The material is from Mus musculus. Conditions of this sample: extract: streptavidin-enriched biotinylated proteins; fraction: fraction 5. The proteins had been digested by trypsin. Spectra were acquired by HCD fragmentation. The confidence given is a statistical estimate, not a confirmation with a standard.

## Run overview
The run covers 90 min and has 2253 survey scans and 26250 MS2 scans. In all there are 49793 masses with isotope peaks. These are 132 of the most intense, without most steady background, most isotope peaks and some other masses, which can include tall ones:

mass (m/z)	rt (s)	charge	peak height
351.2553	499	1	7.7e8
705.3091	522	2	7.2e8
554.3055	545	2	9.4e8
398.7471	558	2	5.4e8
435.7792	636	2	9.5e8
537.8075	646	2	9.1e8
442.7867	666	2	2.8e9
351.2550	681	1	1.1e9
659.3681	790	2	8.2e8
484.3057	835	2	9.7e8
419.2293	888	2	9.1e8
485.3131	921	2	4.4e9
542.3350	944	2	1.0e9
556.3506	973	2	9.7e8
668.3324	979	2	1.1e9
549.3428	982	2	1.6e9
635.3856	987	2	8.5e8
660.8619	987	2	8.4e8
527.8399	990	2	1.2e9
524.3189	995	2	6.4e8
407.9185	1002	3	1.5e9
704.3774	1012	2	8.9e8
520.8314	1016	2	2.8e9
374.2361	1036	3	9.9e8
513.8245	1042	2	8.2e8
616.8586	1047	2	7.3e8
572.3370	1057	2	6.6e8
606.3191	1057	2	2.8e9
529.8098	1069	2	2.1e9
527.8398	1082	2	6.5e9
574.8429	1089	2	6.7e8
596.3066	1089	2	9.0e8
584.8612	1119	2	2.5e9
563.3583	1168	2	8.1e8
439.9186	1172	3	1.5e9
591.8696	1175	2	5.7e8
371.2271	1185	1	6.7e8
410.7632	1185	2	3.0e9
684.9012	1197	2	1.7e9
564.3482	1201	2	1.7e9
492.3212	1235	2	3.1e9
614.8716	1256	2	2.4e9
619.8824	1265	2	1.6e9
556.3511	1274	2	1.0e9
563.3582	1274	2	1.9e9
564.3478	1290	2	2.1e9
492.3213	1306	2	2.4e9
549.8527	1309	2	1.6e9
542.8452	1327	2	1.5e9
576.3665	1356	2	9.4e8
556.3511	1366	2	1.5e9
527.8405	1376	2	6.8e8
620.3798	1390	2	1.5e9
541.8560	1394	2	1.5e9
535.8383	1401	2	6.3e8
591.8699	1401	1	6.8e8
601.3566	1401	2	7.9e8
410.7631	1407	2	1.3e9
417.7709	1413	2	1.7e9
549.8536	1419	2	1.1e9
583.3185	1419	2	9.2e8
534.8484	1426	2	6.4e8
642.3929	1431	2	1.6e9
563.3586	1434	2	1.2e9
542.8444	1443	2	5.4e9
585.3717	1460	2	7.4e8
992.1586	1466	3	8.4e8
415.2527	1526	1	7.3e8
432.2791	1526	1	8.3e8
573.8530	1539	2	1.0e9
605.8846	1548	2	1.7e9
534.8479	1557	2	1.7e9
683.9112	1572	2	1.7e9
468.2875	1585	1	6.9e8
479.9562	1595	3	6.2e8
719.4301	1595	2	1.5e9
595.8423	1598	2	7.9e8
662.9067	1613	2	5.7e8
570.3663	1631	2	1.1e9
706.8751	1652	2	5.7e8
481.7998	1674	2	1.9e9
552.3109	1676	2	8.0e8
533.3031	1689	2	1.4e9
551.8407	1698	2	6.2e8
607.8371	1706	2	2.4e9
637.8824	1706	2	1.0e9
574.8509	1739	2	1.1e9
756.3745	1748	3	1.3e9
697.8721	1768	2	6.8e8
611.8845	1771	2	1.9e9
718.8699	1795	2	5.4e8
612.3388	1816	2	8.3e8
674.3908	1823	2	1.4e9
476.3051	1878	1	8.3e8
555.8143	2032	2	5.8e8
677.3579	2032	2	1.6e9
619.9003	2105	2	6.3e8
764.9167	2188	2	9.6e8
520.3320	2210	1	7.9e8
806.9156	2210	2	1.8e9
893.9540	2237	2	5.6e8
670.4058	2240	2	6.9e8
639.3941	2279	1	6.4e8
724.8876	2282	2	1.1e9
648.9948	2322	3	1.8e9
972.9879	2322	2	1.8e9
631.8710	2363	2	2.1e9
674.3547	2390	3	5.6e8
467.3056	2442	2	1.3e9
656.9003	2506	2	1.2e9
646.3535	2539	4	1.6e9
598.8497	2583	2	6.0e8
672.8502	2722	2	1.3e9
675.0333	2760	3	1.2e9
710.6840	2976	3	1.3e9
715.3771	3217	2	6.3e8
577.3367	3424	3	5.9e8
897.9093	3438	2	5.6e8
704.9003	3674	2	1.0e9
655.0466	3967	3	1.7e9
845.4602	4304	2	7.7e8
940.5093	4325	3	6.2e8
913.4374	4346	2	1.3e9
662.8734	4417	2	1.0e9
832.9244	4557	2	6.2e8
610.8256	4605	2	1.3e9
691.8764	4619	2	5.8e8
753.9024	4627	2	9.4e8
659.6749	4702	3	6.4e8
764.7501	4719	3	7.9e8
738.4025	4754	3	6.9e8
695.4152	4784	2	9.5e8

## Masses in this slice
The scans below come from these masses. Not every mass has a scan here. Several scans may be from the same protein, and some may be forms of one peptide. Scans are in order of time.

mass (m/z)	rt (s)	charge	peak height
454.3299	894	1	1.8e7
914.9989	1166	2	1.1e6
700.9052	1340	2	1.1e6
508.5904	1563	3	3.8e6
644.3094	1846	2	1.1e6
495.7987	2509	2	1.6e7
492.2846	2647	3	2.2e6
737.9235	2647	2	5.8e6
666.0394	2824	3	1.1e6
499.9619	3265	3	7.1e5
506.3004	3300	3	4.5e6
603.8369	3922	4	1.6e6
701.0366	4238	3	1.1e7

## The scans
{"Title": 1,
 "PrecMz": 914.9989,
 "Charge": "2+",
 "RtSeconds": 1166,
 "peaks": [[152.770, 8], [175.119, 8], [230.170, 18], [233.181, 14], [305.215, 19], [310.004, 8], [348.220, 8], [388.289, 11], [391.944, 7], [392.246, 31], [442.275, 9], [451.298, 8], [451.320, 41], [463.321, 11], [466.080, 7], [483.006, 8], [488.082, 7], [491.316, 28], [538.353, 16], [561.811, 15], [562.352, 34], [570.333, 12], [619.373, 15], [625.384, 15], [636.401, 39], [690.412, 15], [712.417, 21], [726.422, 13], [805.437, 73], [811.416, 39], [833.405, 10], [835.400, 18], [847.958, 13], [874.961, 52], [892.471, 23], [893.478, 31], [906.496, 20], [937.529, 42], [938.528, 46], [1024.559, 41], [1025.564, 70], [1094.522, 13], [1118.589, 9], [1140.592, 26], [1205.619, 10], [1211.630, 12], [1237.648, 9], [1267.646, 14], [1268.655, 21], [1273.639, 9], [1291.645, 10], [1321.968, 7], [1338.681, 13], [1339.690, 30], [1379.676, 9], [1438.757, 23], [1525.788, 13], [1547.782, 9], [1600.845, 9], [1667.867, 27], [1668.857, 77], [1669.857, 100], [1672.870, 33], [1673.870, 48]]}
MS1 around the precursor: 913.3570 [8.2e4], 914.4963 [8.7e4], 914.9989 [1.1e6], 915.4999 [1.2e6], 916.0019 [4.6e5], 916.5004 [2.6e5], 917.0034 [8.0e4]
Assignments:
m/z 451.320: y1
m/z 538.353: y2
m/z 625.384: y3
m/z 712.417: y4
m/z 937.529: y6
m/z 1024.559: y7
m/z 1267.646: y10
m/z 1338.681: y11
m/z 392.246: b1
m/z 491.316: b2
m/z 562.352: b3
m/z 619.373: b4
m/z 690.412: b5
m/z 805.437: b6
m/z 892.471: b7
m/z 1291.645: b11
m/z 1273.639: b11-H2O
m/z 463.321: a2
m/z 305.215: tag ion
m/z 938.528: y6 isotope
m/z 1268.655: y10 isotope
Plausible peptides:
1. [TMTpro]-SVAGADSPQSSSK[TMTpro] (almost certain)

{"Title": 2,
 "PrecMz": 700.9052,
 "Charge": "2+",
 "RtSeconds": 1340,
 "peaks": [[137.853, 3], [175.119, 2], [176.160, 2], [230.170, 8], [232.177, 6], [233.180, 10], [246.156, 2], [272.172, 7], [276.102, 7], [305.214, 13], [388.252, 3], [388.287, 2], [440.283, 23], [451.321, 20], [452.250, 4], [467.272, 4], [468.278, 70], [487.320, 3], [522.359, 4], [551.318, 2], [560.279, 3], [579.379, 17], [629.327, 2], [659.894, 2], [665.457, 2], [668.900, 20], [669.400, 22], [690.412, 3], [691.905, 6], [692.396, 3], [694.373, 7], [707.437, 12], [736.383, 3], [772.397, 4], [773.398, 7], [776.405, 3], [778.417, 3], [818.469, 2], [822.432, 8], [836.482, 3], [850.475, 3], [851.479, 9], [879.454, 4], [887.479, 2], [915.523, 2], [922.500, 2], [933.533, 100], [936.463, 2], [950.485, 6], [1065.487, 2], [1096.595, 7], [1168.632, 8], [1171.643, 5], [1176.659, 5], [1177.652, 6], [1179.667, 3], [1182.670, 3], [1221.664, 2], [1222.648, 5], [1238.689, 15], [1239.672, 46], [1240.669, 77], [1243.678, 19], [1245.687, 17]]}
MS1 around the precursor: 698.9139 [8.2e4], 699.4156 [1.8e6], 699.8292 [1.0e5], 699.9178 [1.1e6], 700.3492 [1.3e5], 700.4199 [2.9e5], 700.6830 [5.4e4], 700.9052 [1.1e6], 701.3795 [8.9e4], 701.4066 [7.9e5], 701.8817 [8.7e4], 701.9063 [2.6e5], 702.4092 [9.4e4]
Assignments:
m/z 451.321: y1
m/z 522.359: y2
m/z 579.379: y3
m/z 707.437: y4
m/z 836.482: y5
m/z 933.533: y6
m/z 467.272: y6++
m/z 468.278: b1
m/z 694.373: b3
m/z 822.432: b4
m/z 879.454: b5
m/z 950.485: b6
m/z 690.412: y4-NH3
m/z 818.469: y5-H2O
m/z 915.523: y6-H2O
m/z 440.283: a1
m/z 922.500: a6
m/z 691.905: precursor-H2O++
m/z 692.396: precursor-NH3++
m/z 305.214: tag ion
Plausible peptides:
1. [TMTpro]-YPEQGAK[TMTpro] (almost certain)

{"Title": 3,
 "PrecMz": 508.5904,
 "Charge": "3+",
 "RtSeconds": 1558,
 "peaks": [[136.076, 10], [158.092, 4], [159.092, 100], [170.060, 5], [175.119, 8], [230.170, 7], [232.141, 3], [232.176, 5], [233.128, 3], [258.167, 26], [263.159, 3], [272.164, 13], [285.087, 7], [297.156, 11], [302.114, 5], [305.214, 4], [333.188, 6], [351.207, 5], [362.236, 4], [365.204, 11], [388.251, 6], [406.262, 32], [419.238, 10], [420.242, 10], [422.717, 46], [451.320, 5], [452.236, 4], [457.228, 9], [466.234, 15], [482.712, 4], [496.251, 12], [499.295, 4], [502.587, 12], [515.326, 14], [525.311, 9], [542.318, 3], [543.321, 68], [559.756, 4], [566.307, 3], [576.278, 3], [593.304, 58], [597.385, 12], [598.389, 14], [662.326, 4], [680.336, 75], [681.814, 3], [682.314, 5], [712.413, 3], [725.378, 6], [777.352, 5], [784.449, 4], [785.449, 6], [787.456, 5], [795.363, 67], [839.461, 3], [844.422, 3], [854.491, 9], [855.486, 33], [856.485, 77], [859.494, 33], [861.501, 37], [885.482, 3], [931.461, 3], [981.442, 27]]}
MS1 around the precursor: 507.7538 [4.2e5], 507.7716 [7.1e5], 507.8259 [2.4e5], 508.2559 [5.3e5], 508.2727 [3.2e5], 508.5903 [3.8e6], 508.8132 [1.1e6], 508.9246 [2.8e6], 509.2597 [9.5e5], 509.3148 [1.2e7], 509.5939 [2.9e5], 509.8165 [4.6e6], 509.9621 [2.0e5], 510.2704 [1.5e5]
Assignments:
m/z 175.119: y1
m/z 232.141: y2
m/z 333.188: y3
m/z 496.251: y4
m/z 593.304: y5
m/z 297.156: y5++
m/z 680.336: y6
m/z 795.363: y7
m/z 981.442: y8
m/z 559.756: y9++
m/z 406.262: b1
m/z 543.321: b2
m/z 272.164: b2++
m/z 365.204: b3++
m/z 844.422: b4
m/z 422.717: b4++
m/z 931.461: b5
m/z 466.234: b5++
m/z 158.092: y1-NH3
m/z 576.278: y5-NH3
m/z 662.326: y6-H2O
m/z 777.352: y7-H2O
m/z 482.712: y8-NH3++
m/z 525.311: b2-H2O
m/z 263.159: b2-H2O++
m/z 457.228: b5-H2O++
m/z 515.326: a2
m/z 502.587: precursor-H2O+++
m/z 302.114: internal WD
m/z 136.076: imm(Y)
m/z 159.092: imm(W)
m/z 305.214: tag ion
Plausible peptides:
1. [TMTpro]-THWDSPYTGR (almost certain)

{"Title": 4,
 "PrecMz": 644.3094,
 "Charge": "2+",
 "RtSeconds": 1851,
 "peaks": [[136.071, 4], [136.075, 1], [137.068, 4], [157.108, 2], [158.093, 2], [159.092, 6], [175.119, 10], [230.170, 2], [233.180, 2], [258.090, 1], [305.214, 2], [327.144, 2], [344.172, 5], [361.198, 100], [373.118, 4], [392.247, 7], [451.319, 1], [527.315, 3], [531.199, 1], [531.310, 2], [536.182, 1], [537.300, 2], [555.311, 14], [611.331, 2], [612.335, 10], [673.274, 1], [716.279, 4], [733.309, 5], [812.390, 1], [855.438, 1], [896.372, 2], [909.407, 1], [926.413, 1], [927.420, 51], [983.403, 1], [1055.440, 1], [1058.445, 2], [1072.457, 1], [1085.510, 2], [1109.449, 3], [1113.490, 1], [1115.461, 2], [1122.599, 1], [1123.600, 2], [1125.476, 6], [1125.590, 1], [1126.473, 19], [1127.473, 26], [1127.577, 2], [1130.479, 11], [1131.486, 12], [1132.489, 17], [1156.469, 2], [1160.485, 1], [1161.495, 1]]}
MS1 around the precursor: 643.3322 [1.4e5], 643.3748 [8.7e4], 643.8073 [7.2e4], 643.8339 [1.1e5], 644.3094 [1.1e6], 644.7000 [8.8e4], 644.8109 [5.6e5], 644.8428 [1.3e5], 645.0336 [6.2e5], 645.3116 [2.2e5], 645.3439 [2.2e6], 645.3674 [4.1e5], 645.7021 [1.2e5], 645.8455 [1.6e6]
Assignments:
m/z 175.119: y1
m/z 361.198: y2
m/z 733.309: y5
m/z 896.372: y6
m/z 392.247: b1
m/z 555.311: b2
m/z 812.390: b4
m/z 927.420: b5
m/z 1113.490: b6
m/z 157.108: y1-H2O
m/z 158.093: y1-NH3
m/z 344.172: y2-NH3
m/z 716.279: y5-NH3
m/z 537.300: b2-H2O
m/z 909.407: b5-H2O
m/z 527.315: a2
m/z 1085.510: a6
m/z 258.090: internal PC[Carbamidomethyl]
m/z 373.118: internal PC[Carbamidomethyl]D
m/z 536.182: internal YPC[Carbamidomethyl]D
m/z 136.075: imm(Y)
m/z 159.092: imm(W)
m/z 305.214: tag ion
Plausible peptides:
1. [TMTpro]-SYPC[Carbamidomethyl]DWR (highly likely)

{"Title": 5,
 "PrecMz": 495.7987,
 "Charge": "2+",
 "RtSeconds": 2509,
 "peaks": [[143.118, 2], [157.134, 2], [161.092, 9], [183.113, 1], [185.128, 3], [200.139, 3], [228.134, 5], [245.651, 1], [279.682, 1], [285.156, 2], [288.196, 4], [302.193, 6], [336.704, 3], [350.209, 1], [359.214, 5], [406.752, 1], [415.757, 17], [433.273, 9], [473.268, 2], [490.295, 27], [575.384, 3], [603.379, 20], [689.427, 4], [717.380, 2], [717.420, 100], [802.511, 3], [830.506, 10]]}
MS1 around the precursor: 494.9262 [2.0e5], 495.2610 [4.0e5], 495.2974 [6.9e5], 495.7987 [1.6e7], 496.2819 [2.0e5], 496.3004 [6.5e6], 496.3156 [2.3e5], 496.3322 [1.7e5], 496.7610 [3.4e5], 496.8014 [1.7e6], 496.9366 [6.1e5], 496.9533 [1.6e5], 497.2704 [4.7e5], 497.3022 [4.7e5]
Assignments:
m/z 161.092: y2
m/z 433.273: b1
m/z 490.295: b2
m/z 603.379: b3
m/z 717.420: b4
m/z 830.506: b5
m/z 473.268: b2-NH3
m/z 575.384: a3
m/z 689.427: a4
m/z 802.511: a5
m/z 157.134: internal LA-CO
m/z 185.128: internal LA
m/z 200.139: internal LN-CO
m/z 228.134: internal LN
m/z 285.156: internal GLN
Plausible peptides:
1. [TMTpro]-QGLNLAA (almost certain)

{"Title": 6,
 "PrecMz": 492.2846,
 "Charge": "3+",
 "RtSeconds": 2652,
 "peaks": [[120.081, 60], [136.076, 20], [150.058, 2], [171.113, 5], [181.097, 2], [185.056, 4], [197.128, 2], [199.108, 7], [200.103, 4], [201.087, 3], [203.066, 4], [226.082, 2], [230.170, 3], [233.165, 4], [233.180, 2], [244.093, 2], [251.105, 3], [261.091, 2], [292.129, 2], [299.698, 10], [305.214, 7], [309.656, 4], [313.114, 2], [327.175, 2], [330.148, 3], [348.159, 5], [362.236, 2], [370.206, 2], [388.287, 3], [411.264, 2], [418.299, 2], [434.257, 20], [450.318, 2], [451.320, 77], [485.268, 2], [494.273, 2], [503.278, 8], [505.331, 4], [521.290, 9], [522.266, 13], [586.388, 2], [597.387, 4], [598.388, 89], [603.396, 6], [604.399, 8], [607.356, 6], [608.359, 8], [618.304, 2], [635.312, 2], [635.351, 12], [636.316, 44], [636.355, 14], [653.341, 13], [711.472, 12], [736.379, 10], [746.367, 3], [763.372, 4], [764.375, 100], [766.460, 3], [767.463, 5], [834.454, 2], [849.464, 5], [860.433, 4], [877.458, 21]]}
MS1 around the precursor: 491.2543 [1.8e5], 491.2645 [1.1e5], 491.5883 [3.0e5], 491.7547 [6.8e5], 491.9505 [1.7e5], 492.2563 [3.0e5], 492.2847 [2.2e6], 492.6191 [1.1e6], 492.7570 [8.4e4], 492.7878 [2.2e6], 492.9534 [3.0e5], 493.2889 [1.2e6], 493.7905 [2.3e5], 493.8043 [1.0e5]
Assignments:
m/z 451.320: y1
m/z 598.388: y2
m/z 299.698: y2++
m/z 711.472: y3
m/z 434.257: b1
m/z 521.290: b2
m/z 636.316: b3
m/z 764.375: b4
m/z 877.458: b5
m/z 503.278: b2-H2O
m/z 618.304: b3-H2O
m/z 746.367: b4-H2O
m/z 860.433: b5-NH3
m/z 736.379: a4
m/z 849.464: a5
m/z 185.056: internal SD-H2O
m/z 203.066: internal SD
m/z 244.093: internal DQ
m/z 120.081: imm(F)
m/z 305.214: tag ion
Plausible peptides:
1. [TMTpro]-ESDQLFK[TMTpro] (almost certain)

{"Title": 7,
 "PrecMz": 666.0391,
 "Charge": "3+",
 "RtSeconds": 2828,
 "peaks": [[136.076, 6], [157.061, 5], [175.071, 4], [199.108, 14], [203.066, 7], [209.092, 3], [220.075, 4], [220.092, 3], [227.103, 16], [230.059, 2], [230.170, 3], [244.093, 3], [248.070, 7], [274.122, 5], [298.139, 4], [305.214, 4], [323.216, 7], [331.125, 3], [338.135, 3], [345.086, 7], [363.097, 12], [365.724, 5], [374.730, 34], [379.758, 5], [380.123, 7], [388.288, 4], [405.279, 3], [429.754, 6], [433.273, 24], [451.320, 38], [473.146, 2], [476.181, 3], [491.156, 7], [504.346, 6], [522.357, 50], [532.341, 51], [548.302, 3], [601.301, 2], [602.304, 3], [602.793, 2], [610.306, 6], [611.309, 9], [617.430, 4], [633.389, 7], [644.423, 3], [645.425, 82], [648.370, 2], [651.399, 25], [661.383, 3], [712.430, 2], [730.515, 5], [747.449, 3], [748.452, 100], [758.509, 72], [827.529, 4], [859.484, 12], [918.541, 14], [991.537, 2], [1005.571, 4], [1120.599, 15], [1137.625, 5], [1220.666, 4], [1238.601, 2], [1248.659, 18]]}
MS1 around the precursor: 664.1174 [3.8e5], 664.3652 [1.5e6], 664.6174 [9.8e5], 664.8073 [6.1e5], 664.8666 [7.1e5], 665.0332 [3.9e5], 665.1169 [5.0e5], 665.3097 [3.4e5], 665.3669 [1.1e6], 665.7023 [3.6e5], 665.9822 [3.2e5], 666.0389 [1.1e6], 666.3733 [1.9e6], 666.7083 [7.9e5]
Assignments:
m/z 451.320: y1
m/z 522.357: y2
m/z 651.399: y3
m/z 748.452: y4
m/z 374.730: y4++
m/z 991.537: y6
m/z 1238.601: y8
m/z 433.273: b1
m/z 532.341: b2
m/z 645.425: b3
m/z 758.509: b4
m/z 918.541: b5
m/z 1005.571: b6
m/z 1120.599: b7
m/z 1248.659: b8
m/z 633.389: y3-H2O
m/z 365.724: y4-H2O++
m/z 859.484: y5-NH3
m/z 429.754: y5-H2O++
m/z 405.279: a1
m/z 504.346: a2
m/z 617.430: a3
m/z 730.515: a4
m/z 1220.666: a8
m/z 175.071: internal SD-CO
m/z 199.108: internal PE-CO
m/z 203.066: internal SD
m/z 209.092: internal PE-H2O
m/z 220.075: internal C[Carbamidomethyl]S-CO
m/z 227.103: internal PE
m/z 230.059: internal C[Carbamidomethyl]S-H2O
m/z 244.093: internal DQ
m/z 248.070: internal C[Carbamidomethyl]S
m/z 274.122: internal IC[Carbamidomethyl]
m/z 298.139: internal PEA
m/z 331.125: internal SDQ
m/z 345.086: internal C[Carbamidomethyl]SD-H2O
m/z 363.097: internal C[Carbamidomethyl]SD
m/z 476.181: internal IC[Carbamidomethyl]SD
m/z 491.156: internal C[Carbamidomethyl]SDQ
m/z 305.214: tag ion
Plausible peptides:
1. [TMTpro]-QVLIC[Carbamidomethyl]SDQPEAK[TMTpro] (almost certain)

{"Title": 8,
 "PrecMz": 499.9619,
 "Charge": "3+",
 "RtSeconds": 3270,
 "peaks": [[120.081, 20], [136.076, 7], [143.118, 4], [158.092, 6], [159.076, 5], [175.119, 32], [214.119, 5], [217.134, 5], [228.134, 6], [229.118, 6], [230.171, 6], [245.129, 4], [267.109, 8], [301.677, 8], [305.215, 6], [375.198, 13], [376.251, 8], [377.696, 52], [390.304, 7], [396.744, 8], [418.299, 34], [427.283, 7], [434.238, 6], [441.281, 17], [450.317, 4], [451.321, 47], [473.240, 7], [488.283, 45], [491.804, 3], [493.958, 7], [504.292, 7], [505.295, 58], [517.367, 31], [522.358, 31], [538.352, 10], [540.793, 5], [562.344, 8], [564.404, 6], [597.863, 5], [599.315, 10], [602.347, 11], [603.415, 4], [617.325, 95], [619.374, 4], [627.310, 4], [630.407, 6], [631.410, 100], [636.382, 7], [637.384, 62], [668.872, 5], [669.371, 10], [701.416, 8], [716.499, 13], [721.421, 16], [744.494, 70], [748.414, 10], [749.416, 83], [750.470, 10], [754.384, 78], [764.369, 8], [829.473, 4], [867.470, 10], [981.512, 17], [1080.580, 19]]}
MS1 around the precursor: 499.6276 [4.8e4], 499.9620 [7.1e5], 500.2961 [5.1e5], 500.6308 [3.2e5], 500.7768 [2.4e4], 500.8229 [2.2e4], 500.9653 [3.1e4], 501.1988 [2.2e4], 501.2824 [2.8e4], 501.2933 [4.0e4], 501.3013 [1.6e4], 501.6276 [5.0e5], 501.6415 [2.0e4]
Assignments:
m/z 175.119: y1
m/z 375.198: y3
m/z 488.283: y4
m/z 617.325: y5
m/z 754.384: y6
m/z 377.696: y6++
m/z 867.470: y7
m/z 434.238: y7++
m/z 981.512: y8
m/z 1080.580: y9
m/z 540.793: y9++
m/z 418.299: b1
m/z 517.367: b2
m/z 631.410: b3
m/z 744.494: b4
m/z 441.281: b5++
m/z 562.344: b7++
m/z 597.863: b8++
m/z 158.092: y1-NH3
m/z 599.315: y5-H2O
m/z 390.304: a1
m/z 603.415: a3
m/z 716.499: a4
m/z 493.958: precursor-H2O+++
m/z 214.119: internal VN
m/z 228.134: internal NI
m/z 267.109: internal HE
m/z 305.215: tag ion
Plausible peptides:
1. [TMTpro]-IVNIHELAER (almost certain)

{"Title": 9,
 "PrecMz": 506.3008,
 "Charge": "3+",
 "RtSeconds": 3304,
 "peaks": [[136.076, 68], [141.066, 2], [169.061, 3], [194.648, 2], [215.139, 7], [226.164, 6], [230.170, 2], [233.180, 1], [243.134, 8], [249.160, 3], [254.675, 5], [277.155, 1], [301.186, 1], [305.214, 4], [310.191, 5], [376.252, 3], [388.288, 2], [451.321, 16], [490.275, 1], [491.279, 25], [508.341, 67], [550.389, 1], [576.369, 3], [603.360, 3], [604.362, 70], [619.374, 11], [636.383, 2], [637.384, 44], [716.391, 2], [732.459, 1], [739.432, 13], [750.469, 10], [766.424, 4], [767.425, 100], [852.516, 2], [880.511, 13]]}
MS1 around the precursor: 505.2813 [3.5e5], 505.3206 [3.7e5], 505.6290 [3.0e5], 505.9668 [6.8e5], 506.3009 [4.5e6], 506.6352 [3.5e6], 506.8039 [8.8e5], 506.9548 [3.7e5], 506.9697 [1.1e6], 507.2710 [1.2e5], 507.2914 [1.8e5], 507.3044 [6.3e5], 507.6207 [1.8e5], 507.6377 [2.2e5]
Assignments:
m/z 451.321: y1
m/z 226.164: y1++
m/z 508.341: y2
m/z 254.675: y2++
m/z 637.384: y3
m/z 750.469: y4
m/z 376.252: b1
m/z 491.279: b2
m/z 604.362: b3
m/z 767.425: b4
m/z 880.511: b5
m/z 619.374: y3-H2O
m/z 310.191: y3-H2O++
m/z 732.459: y4-H2O
m/z 576.369: a3
m/z 739.432: a4
m/z 852.516: a5
m/z 215.139: internal LE-CO
m/z 243.134: internal LE
m/z 249.160: internal LY-CO
m/z 277.155: internal LY
m/z 136.076: imm(Y)
m/z 305.214: tag ion
Plausible peptides:
1. [TMTpro]-ADLYLEGK[TMTpro] (almost certain)

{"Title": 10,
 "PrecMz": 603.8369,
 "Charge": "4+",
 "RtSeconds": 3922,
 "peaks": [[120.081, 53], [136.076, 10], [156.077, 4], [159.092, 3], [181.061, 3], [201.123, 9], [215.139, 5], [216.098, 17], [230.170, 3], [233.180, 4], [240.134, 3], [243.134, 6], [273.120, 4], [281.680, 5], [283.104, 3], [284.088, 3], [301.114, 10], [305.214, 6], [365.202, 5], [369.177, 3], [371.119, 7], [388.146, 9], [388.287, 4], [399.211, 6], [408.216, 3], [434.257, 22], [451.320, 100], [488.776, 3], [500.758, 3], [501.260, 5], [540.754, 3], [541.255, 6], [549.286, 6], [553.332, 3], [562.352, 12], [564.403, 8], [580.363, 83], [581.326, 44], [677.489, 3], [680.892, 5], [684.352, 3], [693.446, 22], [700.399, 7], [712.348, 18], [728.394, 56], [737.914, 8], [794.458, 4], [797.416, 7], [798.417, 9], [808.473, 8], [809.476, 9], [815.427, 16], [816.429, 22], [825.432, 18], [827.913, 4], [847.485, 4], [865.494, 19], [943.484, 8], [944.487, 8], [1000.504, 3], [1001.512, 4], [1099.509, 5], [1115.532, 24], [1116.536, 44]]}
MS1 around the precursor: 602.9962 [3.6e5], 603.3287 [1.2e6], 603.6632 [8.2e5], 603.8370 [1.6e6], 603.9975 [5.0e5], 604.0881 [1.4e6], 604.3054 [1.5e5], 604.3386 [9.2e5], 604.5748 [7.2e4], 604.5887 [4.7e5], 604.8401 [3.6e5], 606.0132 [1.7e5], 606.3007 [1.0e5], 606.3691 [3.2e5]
Assignments:
m/z 451.320: y1
m/z 564.403: y2
m/z 677.489: y3
m/z 680.892: y9++
m/z 737.914: y10++
m/z 794.458: y11++
m/z 549.286: b2
m/z 712.348: b3
m/z 825.432: b4
m/z 684.352: a3
m/z 136.076: imm(Y)
m/z 305.214: tag ion
Plausible peptides:
1. [TMTpro]-DEYLINSQTTEHIIK[TMTpro] (almost certain)

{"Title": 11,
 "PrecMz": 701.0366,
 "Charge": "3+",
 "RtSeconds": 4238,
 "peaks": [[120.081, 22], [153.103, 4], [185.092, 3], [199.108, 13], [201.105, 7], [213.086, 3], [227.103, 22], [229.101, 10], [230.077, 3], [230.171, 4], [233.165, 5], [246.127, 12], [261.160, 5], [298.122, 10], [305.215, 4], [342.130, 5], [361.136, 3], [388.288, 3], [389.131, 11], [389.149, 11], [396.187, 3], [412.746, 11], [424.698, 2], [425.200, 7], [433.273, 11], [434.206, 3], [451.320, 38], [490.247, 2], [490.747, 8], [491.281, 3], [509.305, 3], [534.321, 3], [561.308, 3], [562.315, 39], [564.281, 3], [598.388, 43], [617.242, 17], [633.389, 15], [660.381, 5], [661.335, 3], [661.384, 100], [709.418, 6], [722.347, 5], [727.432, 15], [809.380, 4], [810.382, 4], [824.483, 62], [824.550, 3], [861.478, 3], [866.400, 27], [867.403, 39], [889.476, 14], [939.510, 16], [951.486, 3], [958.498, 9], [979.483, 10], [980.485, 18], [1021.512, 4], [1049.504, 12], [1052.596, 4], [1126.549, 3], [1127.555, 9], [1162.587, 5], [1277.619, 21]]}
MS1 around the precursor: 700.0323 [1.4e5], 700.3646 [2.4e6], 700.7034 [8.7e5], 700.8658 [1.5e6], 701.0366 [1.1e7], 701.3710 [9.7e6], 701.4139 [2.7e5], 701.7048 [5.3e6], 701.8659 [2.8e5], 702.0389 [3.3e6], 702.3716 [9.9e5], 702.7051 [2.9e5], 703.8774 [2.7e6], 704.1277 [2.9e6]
Assignments:
m/z 451.320: y1
m/z 598.388: y2
m/z 727.432: y3
m/z 824.483: y4
m/z 412.746: y4++
m/z 939.510: y5
m/z 1052.596: y6
m/z 433.273: b1
m/z 562.315: b2
m/z 661.384: b3
m/z 889.476: b5
m/z 1049.504: b6
m/z 1162.587: b7
m/z 1277.619: b8
m/z 709.418: y3-H2O
m/z 534.321: a2
m/z 633.389: a3
m/z 861.478: a5
m/z 1021.512: a6
m/z 185.092: internal DP-CO
m/z 199.108: internal PE-CO
m/z 201.105: internal PM-CO
m/z 213.086: internal DP
m/z 227.103: internal PE
m/z 229.101: internal PM
m/z 342.130: internal DPE
m/z 389.131: internal PMC[Carbamidomethyl]
m/z 389.149: internal C[Carbamidomethyl]ID
m/z 617.242: internal PMC[Carbamidomethyl]ID
m/z 120.081: imm(F)
m/z 305.215: tag ion
Plausible peptides:
1. [TMTpro]-QEVPMC[Carbamidomethyl]IDPEFK[TMTpro] (almost certain)

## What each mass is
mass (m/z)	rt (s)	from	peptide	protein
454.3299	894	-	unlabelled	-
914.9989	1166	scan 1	[TMTpro]-SVAGADSPQSSSK[TMTpro]	Iars2
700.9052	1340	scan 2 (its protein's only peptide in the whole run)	[TMTpro]-YPEQGAK[TMTpro]	Unc80 (rests on one peptide)
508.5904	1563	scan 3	[TMTpro]-THWDSPYTGR	Fam120b
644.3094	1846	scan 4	[TMTpro]-SYPC[Carbamidomethyl]DWR	Iars2
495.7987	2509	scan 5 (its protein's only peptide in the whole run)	[TMTpro]-QGLNLAA	Reep3 (rests on one peptide)
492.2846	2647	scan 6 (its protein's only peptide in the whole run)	[TMTpro]-ESDQLFK[TMTpro]	Ttc39c (rests on one peptide)
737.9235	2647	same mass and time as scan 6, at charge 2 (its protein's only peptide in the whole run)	[TMTpro]-ESDQLFK[TMTpro]	Ttc39c (rests on one peptide)
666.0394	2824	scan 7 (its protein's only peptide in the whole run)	[TMTpro]-QVLIC[Carbamidomethyl]SDQPEAK[TMTpro]	Steap3 (rests on one peptide)
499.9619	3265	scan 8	[TMTpro]-IVNIHELAER	Fam120b
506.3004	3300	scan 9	[TMTpro]-ADLYLEGK[TMTpro]	Iars2
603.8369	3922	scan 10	[TMTpro]-DEYLINSQTTEHIIK[TMTpro]	Iars2
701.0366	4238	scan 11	[TMTpro]-QEVPMC[Carbamidomethyl]IDPEFK[TMTpro]	Fam120b

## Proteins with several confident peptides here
- Scans 1, 4, 9 and 10: 4 peptides of Isoleucine--tRNA ligase, mitochondrial (Iars2, Q8BIJ6). These scans cover residues 44-56, 462-468, 541-555 and 618-625 of its 1012 residues.
- Scans 3, 8 and 11: 3 peptides of Constitutive coactivator of peroxisome proliferator-activated receptor gamma (Fam120b, Q6RI63). These scans cover residues 20-29, 337-348 and 737-746 of its 786 residues.